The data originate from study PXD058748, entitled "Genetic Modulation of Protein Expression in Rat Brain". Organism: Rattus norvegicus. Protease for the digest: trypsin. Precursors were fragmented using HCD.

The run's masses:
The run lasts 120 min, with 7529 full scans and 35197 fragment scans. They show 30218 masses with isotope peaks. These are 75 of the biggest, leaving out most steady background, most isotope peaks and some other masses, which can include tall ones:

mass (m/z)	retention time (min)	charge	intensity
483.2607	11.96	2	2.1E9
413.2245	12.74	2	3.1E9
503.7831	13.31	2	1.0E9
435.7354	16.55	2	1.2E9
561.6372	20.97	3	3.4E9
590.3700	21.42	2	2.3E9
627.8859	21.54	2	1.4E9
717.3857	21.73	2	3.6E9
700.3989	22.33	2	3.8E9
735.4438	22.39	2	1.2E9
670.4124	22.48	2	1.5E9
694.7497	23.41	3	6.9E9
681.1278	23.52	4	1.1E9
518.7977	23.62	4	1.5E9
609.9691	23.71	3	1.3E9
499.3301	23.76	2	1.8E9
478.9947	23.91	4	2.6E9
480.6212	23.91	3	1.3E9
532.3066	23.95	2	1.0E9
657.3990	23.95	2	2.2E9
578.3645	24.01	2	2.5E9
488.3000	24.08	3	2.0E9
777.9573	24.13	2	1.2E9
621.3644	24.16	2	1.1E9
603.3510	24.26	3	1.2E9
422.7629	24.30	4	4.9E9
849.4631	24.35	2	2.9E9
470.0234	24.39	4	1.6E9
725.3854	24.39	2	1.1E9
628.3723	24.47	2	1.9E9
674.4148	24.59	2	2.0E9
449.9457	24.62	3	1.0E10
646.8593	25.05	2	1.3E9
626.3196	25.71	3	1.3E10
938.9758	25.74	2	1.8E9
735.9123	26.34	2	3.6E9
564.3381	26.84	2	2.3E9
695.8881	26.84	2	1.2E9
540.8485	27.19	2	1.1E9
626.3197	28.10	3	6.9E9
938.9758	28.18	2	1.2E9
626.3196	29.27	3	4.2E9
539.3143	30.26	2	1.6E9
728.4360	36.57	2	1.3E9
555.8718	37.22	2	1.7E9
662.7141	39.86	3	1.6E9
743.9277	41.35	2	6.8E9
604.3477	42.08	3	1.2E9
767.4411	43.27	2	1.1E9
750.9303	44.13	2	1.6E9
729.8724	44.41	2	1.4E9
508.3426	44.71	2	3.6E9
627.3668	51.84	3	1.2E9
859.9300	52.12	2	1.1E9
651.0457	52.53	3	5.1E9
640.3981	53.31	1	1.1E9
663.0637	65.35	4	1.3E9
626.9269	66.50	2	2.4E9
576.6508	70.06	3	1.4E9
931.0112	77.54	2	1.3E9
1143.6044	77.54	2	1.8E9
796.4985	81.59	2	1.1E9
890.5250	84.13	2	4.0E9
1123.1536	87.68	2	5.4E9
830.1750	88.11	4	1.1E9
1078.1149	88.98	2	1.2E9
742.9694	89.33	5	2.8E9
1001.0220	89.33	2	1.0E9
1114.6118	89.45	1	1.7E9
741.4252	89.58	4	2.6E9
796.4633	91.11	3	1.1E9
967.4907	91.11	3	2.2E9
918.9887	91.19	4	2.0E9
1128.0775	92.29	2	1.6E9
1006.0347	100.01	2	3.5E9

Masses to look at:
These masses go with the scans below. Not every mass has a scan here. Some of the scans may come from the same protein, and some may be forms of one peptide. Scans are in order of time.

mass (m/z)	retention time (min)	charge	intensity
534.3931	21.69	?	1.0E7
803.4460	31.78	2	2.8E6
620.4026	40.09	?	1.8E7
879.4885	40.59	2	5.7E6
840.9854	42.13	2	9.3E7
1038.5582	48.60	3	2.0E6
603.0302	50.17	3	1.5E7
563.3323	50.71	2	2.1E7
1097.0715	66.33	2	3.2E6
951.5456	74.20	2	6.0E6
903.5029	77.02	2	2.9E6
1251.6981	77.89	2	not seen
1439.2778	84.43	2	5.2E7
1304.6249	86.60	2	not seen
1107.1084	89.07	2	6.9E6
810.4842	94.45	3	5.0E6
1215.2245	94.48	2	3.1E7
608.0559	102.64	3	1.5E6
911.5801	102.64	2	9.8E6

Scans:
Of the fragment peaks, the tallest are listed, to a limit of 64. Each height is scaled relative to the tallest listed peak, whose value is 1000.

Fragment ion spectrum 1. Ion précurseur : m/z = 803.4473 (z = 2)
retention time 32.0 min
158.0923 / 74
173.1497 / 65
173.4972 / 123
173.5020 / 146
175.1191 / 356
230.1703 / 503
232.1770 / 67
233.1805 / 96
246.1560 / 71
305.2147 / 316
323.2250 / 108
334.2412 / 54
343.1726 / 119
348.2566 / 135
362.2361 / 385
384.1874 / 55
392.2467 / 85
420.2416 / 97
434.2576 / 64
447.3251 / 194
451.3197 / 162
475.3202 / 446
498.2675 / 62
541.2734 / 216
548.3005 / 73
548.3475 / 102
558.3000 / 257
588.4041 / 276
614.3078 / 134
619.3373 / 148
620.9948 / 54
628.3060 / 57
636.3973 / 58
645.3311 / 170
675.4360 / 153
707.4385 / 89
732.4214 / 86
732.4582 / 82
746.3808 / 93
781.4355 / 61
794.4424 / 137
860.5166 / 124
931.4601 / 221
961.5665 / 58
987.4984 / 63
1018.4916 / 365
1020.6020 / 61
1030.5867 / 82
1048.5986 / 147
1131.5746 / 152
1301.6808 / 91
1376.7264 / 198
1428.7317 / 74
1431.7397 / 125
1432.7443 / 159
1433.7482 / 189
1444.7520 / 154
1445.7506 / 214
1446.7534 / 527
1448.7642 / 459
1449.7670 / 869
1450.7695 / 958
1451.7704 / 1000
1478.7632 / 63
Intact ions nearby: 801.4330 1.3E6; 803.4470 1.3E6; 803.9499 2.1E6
Fragment ions: 475.32 -> b2; 362.24 -> b1; 1018.49 -> y10; 175.12 -> y1; 305.21 -> cleaved tag; 588.40 -> b3; 558.30 -> y5; 931.46 -> y9; 541.27 -> y5-NH3; 447.33 -> a2; 645.33 -> y6; 675.44 -> b4; 1131.57 -> y11; 1048.60 -> b8; 794.44 -> parent-H2O²⁺; 860.52 -> b6; 343.17 -> y3-NH3; 746.38 -> y7; 1030.59 -> b8-H2O; 732.46 -> b5; 158.09 -> y1-NH3; 246.16 -> y2; 1020.60 -> a8; 961.57 -> b7; 628.31 -> y6-NH3; 384.19 -> int PTNA; 334.24 -> a1
ID: (tmtpro)-GLLSGQTSPTNAR
Reliability: 99%
Protein: BLOC-1-related complex subunit 5 (Borcs5, F7EXS9)

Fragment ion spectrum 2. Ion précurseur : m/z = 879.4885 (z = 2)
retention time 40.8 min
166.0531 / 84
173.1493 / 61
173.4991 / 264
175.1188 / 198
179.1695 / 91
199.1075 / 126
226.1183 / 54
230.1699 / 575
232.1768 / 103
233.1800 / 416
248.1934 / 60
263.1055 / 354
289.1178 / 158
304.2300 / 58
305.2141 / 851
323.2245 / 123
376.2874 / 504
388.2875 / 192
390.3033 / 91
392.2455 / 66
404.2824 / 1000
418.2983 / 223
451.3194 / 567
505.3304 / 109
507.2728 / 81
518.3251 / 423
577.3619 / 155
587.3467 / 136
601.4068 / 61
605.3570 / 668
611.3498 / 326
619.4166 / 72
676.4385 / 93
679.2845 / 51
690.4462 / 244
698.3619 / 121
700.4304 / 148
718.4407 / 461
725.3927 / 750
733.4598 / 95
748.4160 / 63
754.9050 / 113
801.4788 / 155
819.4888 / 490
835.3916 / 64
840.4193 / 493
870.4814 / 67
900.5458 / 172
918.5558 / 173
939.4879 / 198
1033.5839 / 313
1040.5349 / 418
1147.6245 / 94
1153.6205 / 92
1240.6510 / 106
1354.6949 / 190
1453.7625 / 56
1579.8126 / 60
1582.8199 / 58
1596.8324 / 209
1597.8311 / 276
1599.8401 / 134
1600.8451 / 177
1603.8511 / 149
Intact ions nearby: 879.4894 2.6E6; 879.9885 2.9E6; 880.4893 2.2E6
Fragment ions: 404.28 -> b1; 305.21 -> cleaved tag; 725.39 -> y3; 605.36 -> b3; 451.32 -> y1; 376.29 -> a1; 840.42 -> y4; 819.49 -> b5; 718.44 -> b4; 518.33 -> b2; 1040.53 -> y6; 611.35 -> y2; 1033.58 -> b7; 690.45 -> a4; 939.49 -> y5; 1354.69 -> y9; 918.56 -> b6; 900.55 -> b6-H2O; 577.36 -> a3; 801.48 -> b5-H2O; 700.43 -> b4-H2O; 587.35 -> b3-H2O; 1240.65 -> y8; 1147.62 -> b8; 1153.62 -> y7; 870.48 -> parent-H2O²⁺
ID: (tmtpro)-VNSITVDNC(cam)K(tmtpro)
Reliability: 99%
Protein: Adenylyl cyclase-associated protein 2 (Cap2, P52481)

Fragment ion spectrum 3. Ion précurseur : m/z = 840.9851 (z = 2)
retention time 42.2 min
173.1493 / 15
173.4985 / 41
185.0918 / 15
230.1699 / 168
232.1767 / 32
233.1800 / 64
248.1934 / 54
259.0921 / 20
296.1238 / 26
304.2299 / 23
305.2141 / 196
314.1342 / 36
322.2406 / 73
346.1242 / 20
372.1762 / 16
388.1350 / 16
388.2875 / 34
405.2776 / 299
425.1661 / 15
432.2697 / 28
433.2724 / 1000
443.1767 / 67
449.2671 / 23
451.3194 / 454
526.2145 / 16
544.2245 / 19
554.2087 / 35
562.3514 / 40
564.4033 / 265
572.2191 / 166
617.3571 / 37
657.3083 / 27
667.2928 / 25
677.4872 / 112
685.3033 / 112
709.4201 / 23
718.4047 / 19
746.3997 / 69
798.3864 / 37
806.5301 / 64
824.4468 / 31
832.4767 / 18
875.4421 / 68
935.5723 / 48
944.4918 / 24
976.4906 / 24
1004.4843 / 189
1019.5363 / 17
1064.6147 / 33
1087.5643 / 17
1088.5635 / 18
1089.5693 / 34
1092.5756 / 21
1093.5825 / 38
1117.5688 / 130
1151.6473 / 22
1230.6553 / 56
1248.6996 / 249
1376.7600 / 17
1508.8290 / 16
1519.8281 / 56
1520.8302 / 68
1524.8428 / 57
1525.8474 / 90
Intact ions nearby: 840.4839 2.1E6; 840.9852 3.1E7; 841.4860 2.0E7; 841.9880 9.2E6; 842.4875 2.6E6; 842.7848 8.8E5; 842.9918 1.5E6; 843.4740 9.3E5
Fragment ions: 433.27 -> b1; 451.32 -> y1; 405.28 -> a1; 564.40 -> y2; 1248.70 -> y8; 305.21 -> cleaved tag; 1004.48 -> b6; 572.22 -> int PSEEE; 1117.57 -> b7; 677.49 -> y3; 685.30 -> int PSEEEI; 746.40 -> b4; 875.44 -> b5; 443.18 -> int PSEE; 806.53 -> y4; 1230.66 -> b8; 935.57 -> y5; 617.36 -> b3; 314.13 -> int PSE; 1089.57 -> a7; 1064.61 -> y6; 296.12 -> int PSE-H2O; 976.49 -> a6; 1151.65 -> y7; 259.09 -> int EE; 346.12 -> int SEE; 718.40 -> a4; 832.48 -> parent-NH3²⁺; 388.14 -> int EEE; 372.18 -> int EEI; 185.09 -> int PS
ID: (tmtpro)-QPSEEEIIK(tmtpro)
Reliability: 99%
Protein: Astrocytic phosphoprotein PEA-15 (Pea15, Q5U318)

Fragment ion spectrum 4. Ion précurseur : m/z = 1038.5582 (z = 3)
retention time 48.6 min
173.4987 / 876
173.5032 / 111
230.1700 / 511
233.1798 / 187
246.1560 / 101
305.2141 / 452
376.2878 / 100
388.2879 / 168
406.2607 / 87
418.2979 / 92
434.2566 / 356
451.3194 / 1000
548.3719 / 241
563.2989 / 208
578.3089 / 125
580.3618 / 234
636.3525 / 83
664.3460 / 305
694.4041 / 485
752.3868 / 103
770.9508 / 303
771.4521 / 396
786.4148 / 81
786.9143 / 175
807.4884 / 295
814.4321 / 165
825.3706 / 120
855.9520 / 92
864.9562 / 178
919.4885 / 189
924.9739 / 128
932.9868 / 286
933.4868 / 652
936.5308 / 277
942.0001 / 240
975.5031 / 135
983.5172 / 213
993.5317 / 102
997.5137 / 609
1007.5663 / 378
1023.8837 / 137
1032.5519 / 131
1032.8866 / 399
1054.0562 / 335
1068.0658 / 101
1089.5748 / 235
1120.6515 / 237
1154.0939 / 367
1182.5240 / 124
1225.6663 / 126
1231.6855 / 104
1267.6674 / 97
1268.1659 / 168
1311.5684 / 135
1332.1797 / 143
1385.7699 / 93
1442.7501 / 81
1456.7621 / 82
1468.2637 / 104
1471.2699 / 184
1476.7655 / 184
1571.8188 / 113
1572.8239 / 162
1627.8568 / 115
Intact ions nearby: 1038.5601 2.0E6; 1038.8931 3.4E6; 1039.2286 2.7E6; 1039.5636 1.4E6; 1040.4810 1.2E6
Fragment ions: 451.32 -> y1; 933.49 -> b14²⁺; 997.51 -> b15²⁺; 694.40 -> y3; 305.21 -> cleaved tag; 1032.89 -> parent-NH3³⁺; 1007.57 -> y6; 1154.09 -> b18²⁺; 434.26 -> b1; 1054.06 -> b16²⁺; 664.35 -> b3; 807.49 -> y4; 936.53 -> y5; 1120.65 -> y7; 1089.57 -> b17²⁺; 580.36 -> y2; 563.30 -> b2; 864.96 -> b13²⁺; 1268.17 -> b20²⁺+i; 814.43 -> b12²⁺; 1332.18 -> b21²⁺; 1032.55 -> parent-H2O³⁺; 924.97 -> b14-NH3²⁺; 1225.67 -> y19²⁺; 1627.86 -> b12; 1231.69 -> y8-NH3; 1267.67 -> b20²⁺; 1385.77 -> y9; 855.95 -> b13-H2O²⁺; 406.26 -> a1; 636.35 -> a3
ID: (tmtpro)-EETPGQRPVVTETHQLAELNEK(tmtpro)
Reliability: 99%
Protein: Serine/arginine repetitive matrix 2 (Srrm2, A0A8I6A2Y2)

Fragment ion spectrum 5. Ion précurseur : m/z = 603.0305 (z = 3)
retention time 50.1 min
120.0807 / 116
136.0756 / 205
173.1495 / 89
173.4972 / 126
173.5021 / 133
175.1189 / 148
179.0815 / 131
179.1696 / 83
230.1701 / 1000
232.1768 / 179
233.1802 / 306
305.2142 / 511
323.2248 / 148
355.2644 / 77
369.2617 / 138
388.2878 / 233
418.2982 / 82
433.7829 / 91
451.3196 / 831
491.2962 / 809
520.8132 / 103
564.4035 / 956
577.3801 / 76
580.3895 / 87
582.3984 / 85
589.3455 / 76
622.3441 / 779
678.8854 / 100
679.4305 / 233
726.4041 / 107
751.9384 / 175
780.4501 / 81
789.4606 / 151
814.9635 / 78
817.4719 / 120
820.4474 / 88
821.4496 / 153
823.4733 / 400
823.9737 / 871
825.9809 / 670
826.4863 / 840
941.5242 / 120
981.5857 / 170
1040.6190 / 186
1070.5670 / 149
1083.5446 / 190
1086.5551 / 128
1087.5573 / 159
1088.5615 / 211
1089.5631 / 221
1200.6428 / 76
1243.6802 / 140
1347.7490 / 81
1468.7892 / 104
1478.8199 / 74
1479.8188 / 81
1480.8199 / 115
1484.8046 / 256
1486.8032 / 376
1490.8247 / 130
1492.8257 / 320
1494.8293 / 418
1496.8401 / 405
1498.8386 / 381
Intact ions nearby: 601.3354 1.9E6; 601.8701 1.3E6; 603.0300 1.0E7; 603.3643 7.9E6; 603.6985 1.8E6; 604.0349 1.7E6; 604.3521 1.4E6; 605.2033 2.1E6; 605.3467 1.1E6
Fragment ions: 564.40 -> y2; 451.32 -> y1; 491.30 -> b3²⁺; 622.34 -> b5²⁺; 305.21 -> cleaved tag; 679.43 -> y3; 981.59 -> b3; 1070.57 -> y6; 1243.68 -> b5; 369.26 -> b1²⁺; 941.52 -> y5; 120.08 -> immonium F; 678.89 -> b6²⁺; 433.78 -> b2²⁺
ID: (tmtpro)-K(tmtpro)EDFDLK(tmtpro)
Reliability: 99%
Protein: Pleckstrin homology-like domain family B member 1 (Phldb1, Q63312)

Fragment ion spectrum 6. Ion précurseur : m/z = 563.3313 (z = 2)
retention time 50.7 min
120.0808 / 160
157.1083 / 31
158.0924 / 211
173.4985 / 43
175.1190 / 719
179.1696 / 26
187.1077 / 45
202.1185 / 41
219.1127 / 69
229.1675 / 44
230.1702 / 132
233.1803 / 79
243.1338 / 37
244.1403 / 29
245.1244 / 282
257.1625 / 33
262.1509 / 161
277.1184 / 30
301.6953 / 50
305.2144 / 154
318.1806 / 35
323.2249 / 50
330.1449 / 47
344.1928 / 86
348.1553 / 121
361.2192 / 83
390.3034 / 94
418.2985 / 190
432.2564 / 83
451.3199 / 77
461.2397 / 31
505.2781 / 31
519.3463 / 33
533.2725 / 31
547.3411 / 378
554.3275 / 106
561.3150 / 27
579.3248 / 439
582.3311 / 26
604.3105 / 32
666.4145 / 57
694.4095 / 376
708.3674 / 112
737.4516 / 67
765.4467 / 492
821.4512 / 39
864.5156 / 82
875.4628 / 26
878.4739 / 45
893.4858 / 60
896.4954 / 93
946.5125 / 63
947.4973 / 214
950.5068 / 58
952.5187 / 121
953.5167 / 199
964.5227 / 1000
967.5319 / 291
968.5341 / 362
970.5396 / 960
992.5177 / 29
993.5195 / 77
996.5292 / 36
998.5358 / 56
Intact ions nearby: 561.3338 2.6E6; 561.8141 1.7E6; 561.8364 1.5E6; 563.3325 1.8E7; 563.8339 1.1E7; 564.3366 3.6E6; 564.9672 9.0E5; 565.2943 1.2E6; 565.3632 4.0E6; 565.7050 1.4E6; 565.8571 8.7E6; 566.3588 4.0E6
Fragment ions: 175.12 -> y1; 765.45 -> b4; 579.32 -> y5; 547.34 -> b2; 694.41 -> b3; 245.12 -> y2-NH3; 158.09 -> y1-NH3; 418.30 -> b1; 262.15 -> y2; 120.08 -> immonium F; 305.21 -> cleaved tag; 348.16 -> int EFA; 708.37 -> y6; 554.33 -> parent-H2O²⁺; 390.30 -> a1; 344.19 -> y3-NH3; 361.22 -> y3; 432.26 -> y4; 864.52 -> b5; 219.11 -> int FA; 737.45 -> a4; 666.41 -> a3; 330.14 -> int EFA-H2O; 187.11 -> int VS; 318.18 -> int FAV; 519.35 -> a2; 157.11 -> y1-H2O; 277.12 -> int EF; 244.14 -> y2-H2O; 561.32 -> y5-H2O
ID: (tmtpro)-LEFAVSR
Reliability: 99%
Protein: Adenylyl cyclase-associated protein 2 (Cap2, P52481)

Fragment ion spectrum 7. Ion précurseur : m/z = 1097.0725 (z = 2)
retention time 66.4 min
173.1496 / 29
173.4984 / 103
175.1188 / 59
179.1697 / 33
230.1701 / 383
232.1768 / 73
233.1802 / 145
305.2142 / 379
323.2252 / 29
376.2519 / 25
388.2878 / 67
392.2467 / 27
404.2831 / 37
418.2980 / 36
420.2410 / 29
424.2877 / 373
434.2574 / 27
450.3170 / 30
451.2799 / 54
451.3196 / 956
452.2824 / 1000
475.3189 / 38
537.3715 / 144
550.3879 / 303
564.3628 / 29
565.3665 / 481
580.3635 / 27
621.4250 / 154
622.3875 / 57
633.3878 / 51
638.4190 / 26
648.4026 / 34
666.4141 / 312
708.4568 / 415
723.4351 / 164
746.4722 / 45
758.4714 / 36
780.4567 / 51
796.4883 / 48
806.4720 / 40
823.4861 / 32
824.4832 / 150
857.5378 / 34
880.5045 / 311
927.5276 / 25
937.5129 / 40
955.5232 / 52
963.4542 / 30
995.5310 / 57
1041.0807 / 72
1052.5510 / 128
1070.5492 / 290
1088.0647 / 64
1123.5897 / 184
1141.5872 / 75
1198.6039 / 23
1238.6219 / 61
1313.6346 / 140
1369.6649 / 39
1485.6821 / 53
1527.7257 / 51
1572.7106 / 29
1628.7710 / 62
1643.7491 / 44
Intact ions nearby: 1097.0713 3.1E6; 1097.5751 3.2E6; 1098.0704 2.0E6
Fragment ions: 452.28 -> b1; 451.32 -> y1; 565.37 -> b2; 708.46 -> y4; 305.21 -> cleaved tag; 424.29 -> a1; 666.41 -> b3; 880.50 -> y6; 550.39 -> y2; 1070.55 -> b7; 1123.59 -> y9; 723.44 -> b4; 621.43 -> y3; 824.48 -> b5; 537.37 -> a2; 1313.63 -> b10; 1052.55 -> y8; 1141.59 -> b8; 1088.06 -> parent-H2O²⁺; 1628.77 -> y14; 1238.62 -> y10; 995.53 -> y7; 1485.68 -> b12; 955.52 -> b6; 1527.73 -> y13; 796.49 -> a5; 1643.75 -> b14; 937.51 -> b6-H2O; 806.47 -> b5-H2O; 1369.66 -> y11; 648.40 -> b3-H2O; 823.49 -> y5; 1572.71 -> b13; 638.42 -> a3; 927.53 -> a6; 1198.60 -> b9
ID: (tmtpro)-FITGTMDAGDGDSAVK(tmtpro)
Reliability: 99%
Protein: Golgin B1 (Golgb1, G3V6A8)

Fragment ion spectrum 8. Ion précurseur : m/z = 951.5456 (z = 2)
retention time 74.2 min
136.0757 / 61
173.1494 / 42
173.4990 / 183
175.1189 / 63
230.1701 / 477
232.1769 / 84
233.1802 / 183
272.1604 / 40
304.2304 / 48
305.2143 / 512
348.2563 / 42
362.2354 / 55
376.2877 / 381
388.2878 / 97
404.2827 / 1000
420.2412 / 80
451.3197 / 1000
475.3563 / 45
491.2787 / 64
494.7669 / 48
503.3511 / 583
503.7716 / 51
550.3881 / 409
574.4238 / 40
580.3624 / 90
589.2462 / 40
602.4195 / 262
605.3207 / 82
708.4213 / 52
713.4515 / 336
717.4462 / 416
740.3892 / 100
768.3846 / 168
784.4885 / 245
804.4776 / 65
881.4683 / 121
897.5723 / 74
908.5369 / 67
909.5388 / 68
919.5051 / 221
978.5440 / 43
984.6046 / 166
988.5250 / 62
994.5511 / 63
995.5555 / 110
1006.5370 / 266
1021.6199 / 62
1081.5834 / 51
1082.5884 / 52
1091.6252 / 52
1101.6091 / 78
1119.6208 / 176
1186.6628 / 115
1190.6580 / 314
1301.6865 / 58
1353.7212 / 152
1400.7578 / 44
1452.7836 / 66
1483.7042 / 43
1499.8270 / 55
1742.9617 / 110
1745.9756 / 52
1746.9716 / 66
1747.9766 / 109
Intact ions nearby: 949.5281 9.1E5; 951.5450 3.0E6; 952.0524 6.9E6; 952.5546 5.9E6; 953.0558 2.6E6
Fragment ions: 451.32 -> y1; 305.21 -> cleaved tag; 768.38 -> b4; 881.47 -> b5; 740.39 -> a4; 580.36 -> y2; 605.32 -> b3; 909.54 -> y5+i; 908.54 -> y5; 804.48 -> y4-NH3; 491.28 -> b2; 994.55 -> b6; 1021.62 -> y6; 136.08 -> immonium Y; 362.24 -> b1; 708.42 -> y3; 1082.59 -> b7+i; 1081.58 -> b7
ID: (tmtpro)-GENYILSLQEK(tmtpro)
Reliability: 99%
Protein: Intraflagellar transport protein 140 homolog (Ift140, F1LY69)
Likely also present: (tmtpro)-VVVDSDSLAYVK(tmtpro)/2 at m/z 952.05, with 503.35 -> b2; 550.39 -> y2; 602.42 -> b3; 713.45 -> y3; 717.45 -> b4; 784.49 -> y4; 897.57 -> y5; 919.51 -> b6; 984.60 -> y6; 1006.54 -> b7; 1119.62 -> b8; 1186.66 -> y8; 1190.66 -> b9; 1301.69 -> y9; 1353.72 -> b10; 1400.76 -> y10; 1452.78 -> b11; 1499.83 -> y11

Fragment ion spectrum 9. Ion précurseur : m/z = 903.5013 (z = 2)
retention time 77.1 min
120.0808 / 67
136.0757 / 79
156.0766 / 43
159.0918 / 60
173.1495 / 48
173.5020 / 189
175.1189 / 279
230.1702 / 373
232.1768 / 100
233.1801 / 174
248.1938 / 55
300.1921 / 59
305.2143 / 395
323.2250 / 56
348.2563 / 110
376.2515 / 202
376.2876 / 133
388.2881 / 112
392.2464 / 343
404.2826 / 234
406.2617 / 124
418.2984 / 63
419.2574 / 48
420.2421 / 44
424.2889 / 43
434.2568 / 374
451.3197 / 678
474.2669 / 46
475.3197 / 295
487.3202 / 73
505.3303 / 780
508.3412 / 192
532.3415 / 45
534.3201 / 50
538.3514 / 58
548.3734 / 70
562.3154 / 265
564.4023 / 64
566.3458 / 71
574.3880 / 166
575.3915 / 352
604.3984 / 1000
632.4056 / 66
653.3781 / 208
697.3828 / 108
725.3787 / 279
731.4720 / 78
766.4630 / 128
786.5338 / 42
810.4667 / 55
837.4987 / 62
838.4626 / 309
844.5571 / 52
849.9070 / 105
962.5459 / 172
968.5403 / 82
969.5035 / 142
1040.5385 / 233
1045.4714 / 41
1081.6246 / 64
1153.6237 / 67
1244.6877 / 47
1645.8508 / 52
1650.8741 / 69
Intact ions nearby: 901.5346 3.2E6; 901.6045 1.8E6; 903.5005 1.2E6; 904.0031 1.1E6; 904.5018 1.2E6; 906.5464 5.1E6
Fragment ions: 451.32 -> y1; 305.21 -> cleaved tag; 434.26 -> b1; 838.46 -> b4; 725.38 -> b3; 562.32 -> b2; 1040.54 -> b6; 653.38 -> y3; 969.50 -> b5; 766.46 -> y4; 406.26 -> a1; 697.38 -> a3; 968.54 -> y6; 136.08 -> immonium Y; 566.35 -> y2; 1153.62 -> b7; 1081.62 -> y7; 837.50 -> y5; 810.47 -> a4; 534.32 -> a2; 419.26 -> y5²⁺; 1244.69 -> y8
ID: (tmtpro)-EQYLMAISDK(tmtpro)
Reliability: 99%
Protein: Golgin B1 (Golgb1, G3V6A8)

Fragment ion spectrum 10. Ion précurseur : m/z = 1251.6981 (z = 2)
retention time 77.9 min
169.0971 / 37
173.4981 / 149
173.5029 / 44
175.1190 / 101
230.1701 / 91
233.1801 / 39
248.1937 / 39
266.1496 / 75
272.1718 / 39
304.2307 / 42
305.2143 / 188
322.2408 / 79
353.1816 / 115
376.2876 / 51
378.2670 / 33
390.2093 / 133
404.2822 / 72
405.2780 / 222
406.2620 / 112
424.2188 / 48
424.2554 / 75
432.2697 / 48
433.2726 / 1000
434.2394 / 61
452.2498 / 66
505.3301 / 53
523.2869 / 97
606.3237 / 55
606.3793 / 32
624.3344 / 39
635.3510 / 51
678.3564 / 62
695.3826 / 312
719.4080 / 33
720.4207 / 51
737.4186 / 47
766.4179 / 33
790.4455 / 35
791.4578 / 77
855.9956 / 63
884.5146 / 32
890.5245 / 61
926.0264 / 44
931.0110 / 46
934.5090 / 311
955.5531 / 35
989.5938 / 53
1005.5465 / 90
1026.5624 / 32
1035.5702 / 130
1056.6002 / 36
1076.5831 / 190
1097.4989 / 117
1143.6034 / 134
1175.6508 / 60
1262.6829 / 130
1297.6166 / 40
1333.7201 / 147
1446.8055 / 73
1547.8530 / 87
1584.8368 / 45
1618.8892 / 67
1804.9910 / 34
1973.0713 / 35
Fragment ions: 433.27 -> b1; 695.38 -> y7; 934.51 -> y10; 405.28 -> a1; 1076.58 -> y12; 305.21 -> cleaved tag; 1333.72 -> y15; 1262.68 -> y14; 1035.57 -> y23²⁺; 353.18 -> int PPAS; 175.12 -> y1; 523.29 -> int PPASVA; 1005.55 -> y11; 1547.85 -> y17; 266.15 -> int PPA; 1446.81 -> y16; 1618.89 -> y18; 452.25 -> int PPASV; 678.36 -> y7-NH3; 434.24 -> int PAAPP; 1175.65 -> y13; 424.22 -> int PPASA; 272.17 -> y2; 169.10 -> int PA; 1056.60 -> b8; 1973.07 -> y22; 955.55 -> b7; 1804.99 -> y20; 766.42 -> y8; 1026.56 -> y23-H2O²⁺; 884.51 -> b6
ID: (tmtpro)-QPPASVATLASVAAPAAPPASAPR
Reliability: 99%
Protein: Splicing factor, arginine/serine-rich 19 (Scaf1, Q63624)

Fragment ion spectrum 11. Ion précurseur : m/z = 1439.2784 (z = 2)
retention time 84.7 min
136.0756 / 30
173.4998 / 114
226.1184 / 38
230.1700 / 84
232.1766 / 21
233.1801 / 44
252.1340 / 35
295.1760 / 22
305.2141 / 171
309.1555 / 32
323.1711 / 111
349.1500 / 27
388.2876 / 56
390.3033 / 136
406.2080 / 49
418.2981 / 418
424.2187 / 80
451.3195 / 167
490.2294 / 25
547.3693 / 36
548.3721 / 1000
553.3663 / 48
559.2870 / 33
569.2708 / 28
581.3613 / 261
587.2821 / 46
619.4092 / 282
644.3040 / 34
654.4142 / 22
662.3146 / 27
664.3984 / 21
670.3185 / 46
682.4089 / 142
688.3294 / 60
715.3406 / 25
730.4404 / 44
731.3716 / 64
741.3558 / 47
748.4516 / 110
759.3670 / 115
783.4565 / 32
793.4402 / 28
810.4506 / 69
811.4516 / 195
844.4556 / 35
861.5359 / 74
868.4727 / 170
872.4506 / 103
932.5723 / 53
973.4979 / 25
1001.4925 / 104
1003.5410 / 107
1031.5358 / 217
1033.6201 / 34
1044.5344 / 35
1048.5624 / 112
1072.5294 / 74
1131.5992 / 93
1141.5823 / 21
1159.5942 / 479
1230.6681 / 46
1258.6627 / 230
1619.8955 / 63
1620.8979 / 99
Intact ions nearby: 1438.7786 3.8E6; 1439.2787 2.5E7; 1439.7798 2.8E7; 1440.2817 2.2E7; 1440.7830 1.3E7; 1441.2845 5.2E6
Fragment ions: 548.37 -> y2; 1159.59 -> b7; 418.30 -> b1; 619.41 -> y3; 581.36 -> b2; 1258.66 -> b8; 1031.54 -> b6; 811.45 -> b4; 305.21 -> cleaved tag; 868.47 -> b5; 451.32 -> y1; 682.41 -> b3; 390.30 -> a1; 323.17 -> int PPGA; 748.45 -> y4; 1003.54 -> a6; 1620.90 -> y13+i; 1131.60 -> a7; 424.22 -> int PPGAT; 861.54 -> y5; 810.45 -> y13²⁺; 1619.90 -> y13; 932.57 -> y6; 553.37 -> a2; 587.28 -> int PPGATY; 1230.67 -> a8; 730.44 -> y4-H2O; 226.12 -> int PGA; 252.13 -> int PPG; 1033.62 -> y7; 783.46 -> a4; 136.08 -> immonium Y; 793.44 -> b4-H2O; 349.15 -> int GYQ; 490.23 -> int PGATY; 654.41 -> a3; 664.40 -> b3-H2O; 1141.58 -> b7-H2O
ID: (tmtpro)-LYTEGYQVPPGATYTAIEAPK(tmtpro)
Reliability: 99%
Protein: NADH dehydrogenase [ubiquinone] iron-sulfur protein 2, mitochondrial (Ndufs2, Q641Y2)

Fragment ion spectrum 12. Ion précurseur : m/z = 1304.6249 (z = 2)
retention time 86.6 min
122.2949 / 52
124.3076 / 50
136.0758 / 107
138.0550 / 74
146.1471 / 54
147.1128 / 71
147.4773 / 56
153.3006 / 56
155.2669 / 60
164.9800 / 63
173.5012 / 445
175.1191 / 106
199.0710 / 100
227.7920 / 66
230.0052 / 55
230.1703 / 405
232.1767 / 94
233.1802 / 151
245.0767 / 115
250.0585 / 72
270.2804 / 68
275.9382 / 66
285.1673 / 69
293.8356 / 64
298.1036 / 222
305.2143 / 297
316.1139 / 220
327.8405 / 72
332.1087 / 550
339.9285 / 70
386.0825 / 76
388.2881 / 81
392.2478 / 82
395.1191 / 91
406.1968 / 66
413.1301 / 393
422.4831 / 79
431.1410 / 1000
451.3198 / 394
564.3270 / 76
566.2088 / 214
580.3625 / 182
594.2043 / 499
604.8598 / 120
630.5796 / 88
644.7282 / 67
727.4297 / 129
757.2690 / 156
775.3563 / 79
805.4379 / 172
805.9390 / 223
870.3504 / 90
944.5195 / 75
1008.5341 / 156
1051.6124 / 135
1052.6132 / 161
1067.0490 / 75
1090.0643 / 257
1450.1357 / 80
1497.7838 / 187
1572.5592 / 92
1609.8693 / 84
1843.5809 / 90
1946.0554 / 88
Fragment ions: 431.14 -> b4; 332.11 -> int SED; 594.20 -> b5; 451.32 -> y1; 413.13 -> b4-H2O; 305.21 -> cleaved tag; 805.94 -> y10²⁺+i; 298.10 -> b3-H2O; 316.11 -> b3; 566.21 -> a5; 580.36 -> y2; 805.44 -> y10²⁺; 1052.61 -> y6+i; 757.27 -> b6; 1051.61 -> y6; 727.43 -> y3; 136.08 -> immonium Y; 870.35 -> b7; 1609.87 -> y10; 406.20 -> int YLE
ID: (ac)-GSEDYYLELC(cam)ERPVQFEK(tmtpro)
Reliability: 95%
Protein: Regulator of MON1-CCZ1 complex (Rmc1, Q5PPI8)

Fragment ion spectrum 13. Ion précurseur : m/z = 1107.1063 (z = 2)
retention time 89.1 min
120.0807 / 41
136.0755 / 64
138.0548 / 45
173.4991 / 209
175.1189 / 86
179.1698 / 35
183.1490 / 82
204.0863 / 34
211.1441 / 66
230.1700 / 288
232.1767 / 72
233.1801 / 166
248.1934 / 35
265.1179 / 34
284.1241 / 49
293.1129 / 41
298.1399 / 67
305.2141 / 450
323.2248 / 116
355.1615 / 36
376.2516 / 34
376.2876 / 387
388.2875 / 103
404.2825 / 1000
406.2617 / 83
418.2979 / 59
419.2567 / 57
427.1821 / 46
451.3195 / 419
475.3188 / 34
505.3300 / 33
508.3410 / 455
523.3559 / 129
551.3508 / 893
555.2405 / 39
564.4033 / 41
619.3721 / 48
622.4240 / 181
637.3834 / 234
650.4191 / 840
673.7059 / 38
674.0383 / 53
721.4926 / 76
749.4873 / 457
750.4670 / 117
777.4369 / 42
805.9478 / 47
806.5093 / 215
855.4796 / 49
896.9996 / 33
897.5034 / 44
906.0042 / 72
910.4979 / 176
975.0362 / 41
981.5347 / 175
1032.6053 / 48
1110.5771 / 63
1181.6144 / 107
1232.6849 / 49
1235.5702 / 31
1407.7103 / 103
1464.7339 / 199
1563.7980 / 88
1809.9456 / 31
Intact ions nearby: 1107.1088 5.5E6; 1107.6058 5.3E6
Fragment ions: 404.28 -> b1; 551.35 -> b2; 650.42 -> b3; 749.49 -> b4; 508.34 -> y2; 305.21 -> cleaved tag; 451.32 -> y1; 376.29 -> a1; 637.38 -> y3; 806.51 -> b5; 1464.73 -> y11; 622.42 -> a3; 910.50 -> y5; 981.53 -> y6; 523.36 -> a2; 750.47 -> y4; 1181.61 -> y8; 1407.71 -> y10; 1563.80 -> y12; 721.49 -> a4; 298.14 -> int PEA; 1110.58 -> y7; 284.12 -> int GPE; 1232.68 -> b9; 1032.61 -> b7; 619.37 -> y3-H2O; 427.18 -> int PEAE; 120.08 -> immonium F; 355.16 -> int GPEA; 1809.95 -> y14
ID: (tmtpro)-VFVVGPEAEAC(cam)LEGK(tmtpro)
Reliability: 99%
Protein: Splicing factor, arginine/serine-rich 19 (Scaf1, Q63624)

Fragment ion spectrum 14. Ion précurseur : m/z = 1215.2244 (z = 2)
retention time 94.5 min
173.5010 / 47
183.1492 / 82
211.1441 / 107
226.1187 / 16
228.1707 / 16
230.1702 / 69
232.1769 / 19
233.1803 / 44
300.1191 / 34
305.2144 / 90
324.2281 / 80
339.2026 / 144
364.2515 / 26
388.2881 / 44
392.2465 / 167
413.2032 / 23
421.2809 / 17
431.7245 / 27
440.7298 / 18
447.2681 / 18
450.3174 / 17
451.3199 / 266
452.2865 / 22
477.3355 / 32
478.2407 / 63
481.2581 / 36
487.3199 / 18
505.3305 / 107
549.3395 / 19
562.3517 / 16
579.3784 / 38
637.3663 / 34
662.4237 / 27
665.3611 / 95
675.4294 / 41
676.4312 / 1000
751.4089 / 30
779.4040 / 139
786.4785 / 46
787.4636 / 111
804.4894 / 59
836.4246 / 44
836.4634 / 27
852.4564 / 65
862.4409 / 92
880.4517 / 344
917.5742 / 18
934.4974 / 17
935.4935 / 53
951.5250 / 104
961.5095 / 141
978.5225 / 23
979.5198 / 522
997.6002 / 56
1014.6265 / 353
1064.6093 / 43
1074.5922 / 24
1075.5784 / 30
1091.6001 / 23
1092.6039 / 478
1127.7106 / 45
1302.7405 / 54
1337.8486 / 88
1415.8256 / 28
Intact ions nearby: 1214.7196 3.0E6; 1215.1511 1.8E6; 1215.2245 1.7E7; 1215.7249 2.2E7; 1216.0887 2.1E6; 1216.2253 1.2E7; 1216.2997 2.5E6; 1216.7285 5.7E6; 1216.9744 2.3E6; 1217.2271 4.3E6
Fragment ions: 676.43 -> y3; 979.52 -> b6; 1092.60 -> b7; 1014.63 -> y6; 880.45 -> b5; 451.32 -> y1; 392.25 -> b1; 339.20 -> int PLQ; 961.51 -> b6-H2O; 779.40 -> b4; 787.46 -> y4-NH3; 211.14 -> int IP; 505.33 -> b2; 951.53 -> a6; 665.36 -> b3; 862.44 -> b5-H2O; 305.21 -> cleaved tag; 1337.85 -> y9; 183.15 -> int IP-CO; 324.23 -> int IPI; 852.46 -> a5; 804.49 -> y4; 997.60 -> y6-NH3; 1302.74 -> b9; 786.48 -> y4-H2O; 1127.71 -> y7; 1064.61 -> a7; 579.38 -> y2; 637.37 -> a3; 477.34 -> a2; 751.41 -> a4; 1075.58 -> b7-NH3; 1415.83 -> b10; 662.42 -> int PIIPLQ; 364.25 -> a1; 1074.59 -> b7-H2O; 452.29 -> int IPLQ; 487.32 -> b2-H2O; 917.57 -> y5; 421.28 -> int PIIP; 226.12 -> int QP; 562.35 -> y2-NH3
ID: (tmtpro)-SLC(cam)NTVIPIIPLQPQK(tmtpro)
Reliability: 99%
Protein: E3 ubiquitin-protein ligase (Ubr1, D5MTG9)

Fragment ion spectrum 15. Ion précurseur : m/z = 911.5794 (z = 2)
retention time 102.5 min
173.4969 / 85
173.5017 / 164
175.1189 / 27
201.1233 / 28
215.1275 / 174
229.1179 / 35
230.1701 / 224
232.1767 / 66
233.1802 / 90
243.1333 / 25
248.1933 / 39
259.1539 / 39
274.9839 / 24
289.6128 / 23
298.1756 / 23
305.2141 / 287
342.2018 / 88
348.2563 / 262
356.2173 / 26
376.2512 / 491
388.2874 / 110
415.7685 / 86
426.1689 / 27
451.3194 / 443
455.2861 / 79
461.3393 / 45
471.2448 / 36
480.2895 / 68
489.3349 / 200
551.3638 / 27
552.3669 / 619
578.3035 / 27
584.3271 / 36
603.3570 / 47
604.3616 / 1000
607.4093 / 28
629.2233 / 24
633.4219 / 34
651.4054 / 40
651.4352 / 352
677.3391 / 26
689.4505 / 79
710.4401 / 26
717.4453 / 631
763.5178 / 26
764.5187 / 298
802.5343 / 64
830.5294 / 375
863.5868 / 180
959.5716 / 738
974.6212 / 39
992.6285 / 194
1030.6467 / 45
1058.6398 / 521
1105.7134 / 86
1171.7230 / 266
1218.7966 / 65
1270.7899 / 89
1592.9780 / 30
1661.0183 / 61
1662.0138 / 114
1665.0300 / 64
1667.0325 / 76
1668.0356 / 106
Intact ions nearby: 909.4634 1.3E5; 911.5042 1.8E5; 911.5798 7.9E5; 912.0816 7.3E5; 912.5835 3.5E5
Fragment ions: 604.36 -> b3; 959.57 -> b6; 717.45 -> b4; 552.37 -> y2; 1058.64 -> b7; 376.25 -> b1; 451.32 -> y1; 830.53 -> b5; 651.44 -> y3; 764.52 -> y4; 305.21 -> cleaved tag; 1171.72 -> b8; 348.26 -> a1; 489.33 -> b2; 992.63 -> y6; 863.59 -> y5; 1270.79 -> b9; 342.20 -> int LDL; 1105.71 -> y7; 455.29 -> int LDLI; 689.45 -> a4; 1218.80 -> y8; 802.53 -> a5; 1030.65 -> a7; 461.34 -> a2; 974.62 -> y6-H2O; 471.24 -> int DLIE; 229.12 -> int LD; 633.42 -> y3-H2O; 201.12 -> int VT; 356.22 -> int LIE; 243.13 -> int IE
ID: (tmtpro)-ALDLIEVLVTK(tmtpro)
Reliability: 99%
Protein: Myb-binding protein 1A (Mybbp1a, O35821)

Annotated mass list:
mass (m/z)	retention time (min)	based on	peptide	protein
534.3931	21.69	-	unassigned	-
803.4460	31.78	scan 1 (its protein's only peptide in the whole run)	(tmtpro)-GLLSGQTSPTNAR	Borcs5 (rests on one peptide)
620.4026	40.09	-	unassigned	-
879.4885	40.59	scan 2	(tmtpro)-VNSITVDNC(cam)K(tmtpro)	Cap2
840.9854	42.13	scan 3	(tmtpro)-QPSEEEIIK(tmtpro)	Pea15
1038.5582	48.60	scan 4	(tmtpro)-EETPGQRPVVTETHQLAELNEK(tmtpro)	Srrm2
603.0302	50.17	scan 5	(tmtpro)-K(tmtpro)EDFDLK(tmtpro)	Phldb1
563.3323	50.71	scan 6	(tmtpro)-LEFAVSR	Cap2
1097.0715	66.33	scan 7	(tmtpro)-FITGTMDAGDGDSAVK(tmtpro)	Golgb1
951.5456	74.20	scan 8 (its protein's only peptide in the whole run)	(tmtpro)-GENYILSLQEK(tmtpro)	Ift140 (rests on one peptide)
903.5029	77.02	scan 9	(tmtpro)-EQYLMAISDK(tmtpro)	Golgb1
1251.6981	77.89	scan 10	(tmtpro)-QPPASVATLASVAAPAAPPASAPR	Scaf1
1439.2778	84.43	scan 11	(tmtpro)-LYTEGYQVPPGATYTAIEAPK(tmtpro)	Ndufs2
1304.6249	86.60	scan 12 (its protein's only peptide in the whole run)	(ac)-GSEDYYLELC(cam)ERPVQFEK(tmtpro)	Rmc1 (rests on one peptide)
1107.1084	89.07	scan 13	(tmtpro)-VFVVGPEAEAC(cam)LEGK(tmtpro)	Scaf1
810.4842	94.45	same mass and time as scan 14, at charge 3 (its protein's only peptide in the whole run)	(tmtpro)-SLC(cam)NTVIPIIPLQPQK(tmtpro)	Ubr1 (rests on one peptide)
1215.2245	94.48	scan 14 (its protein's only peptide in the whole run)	(tmtpro)-SLC(cam)NTVIPIIPLQPQK(tmtpro)	Ubr1 (rests on one peptide)
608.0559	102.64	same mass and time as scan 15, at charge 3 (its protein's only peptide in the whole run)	(tmtpro)-ALDLIEVLVTK(tmtpro)	Mybbp1a (rests on one peptide)
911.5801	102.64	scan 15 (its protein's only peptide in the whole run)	(tmtpro)-ALDLIEVLVTK(tmtpro)	Mybbp1a (rests on one peptide)

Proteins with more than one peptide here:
- Scans 2 and 6: 2 peptides of Adenylyl cyclase-associated protein 2 (Cap2, P52481). These scans cover residues 11-17 and 370-379 of its 477 residues.
- Scans 7 and 9: 2 peptides of Golgin B1 (Golgb1, G3V6A8). These scans cover residues 1115-1130 and 2937-2946 of its 3228 residues.
- Scans 10 and 13: 2 peptides of Splicing factor, arginine/serine-rich 19 (Scaf1, Q63624). These scans cover residues 346-360 and 412-435 of its 1258 residues.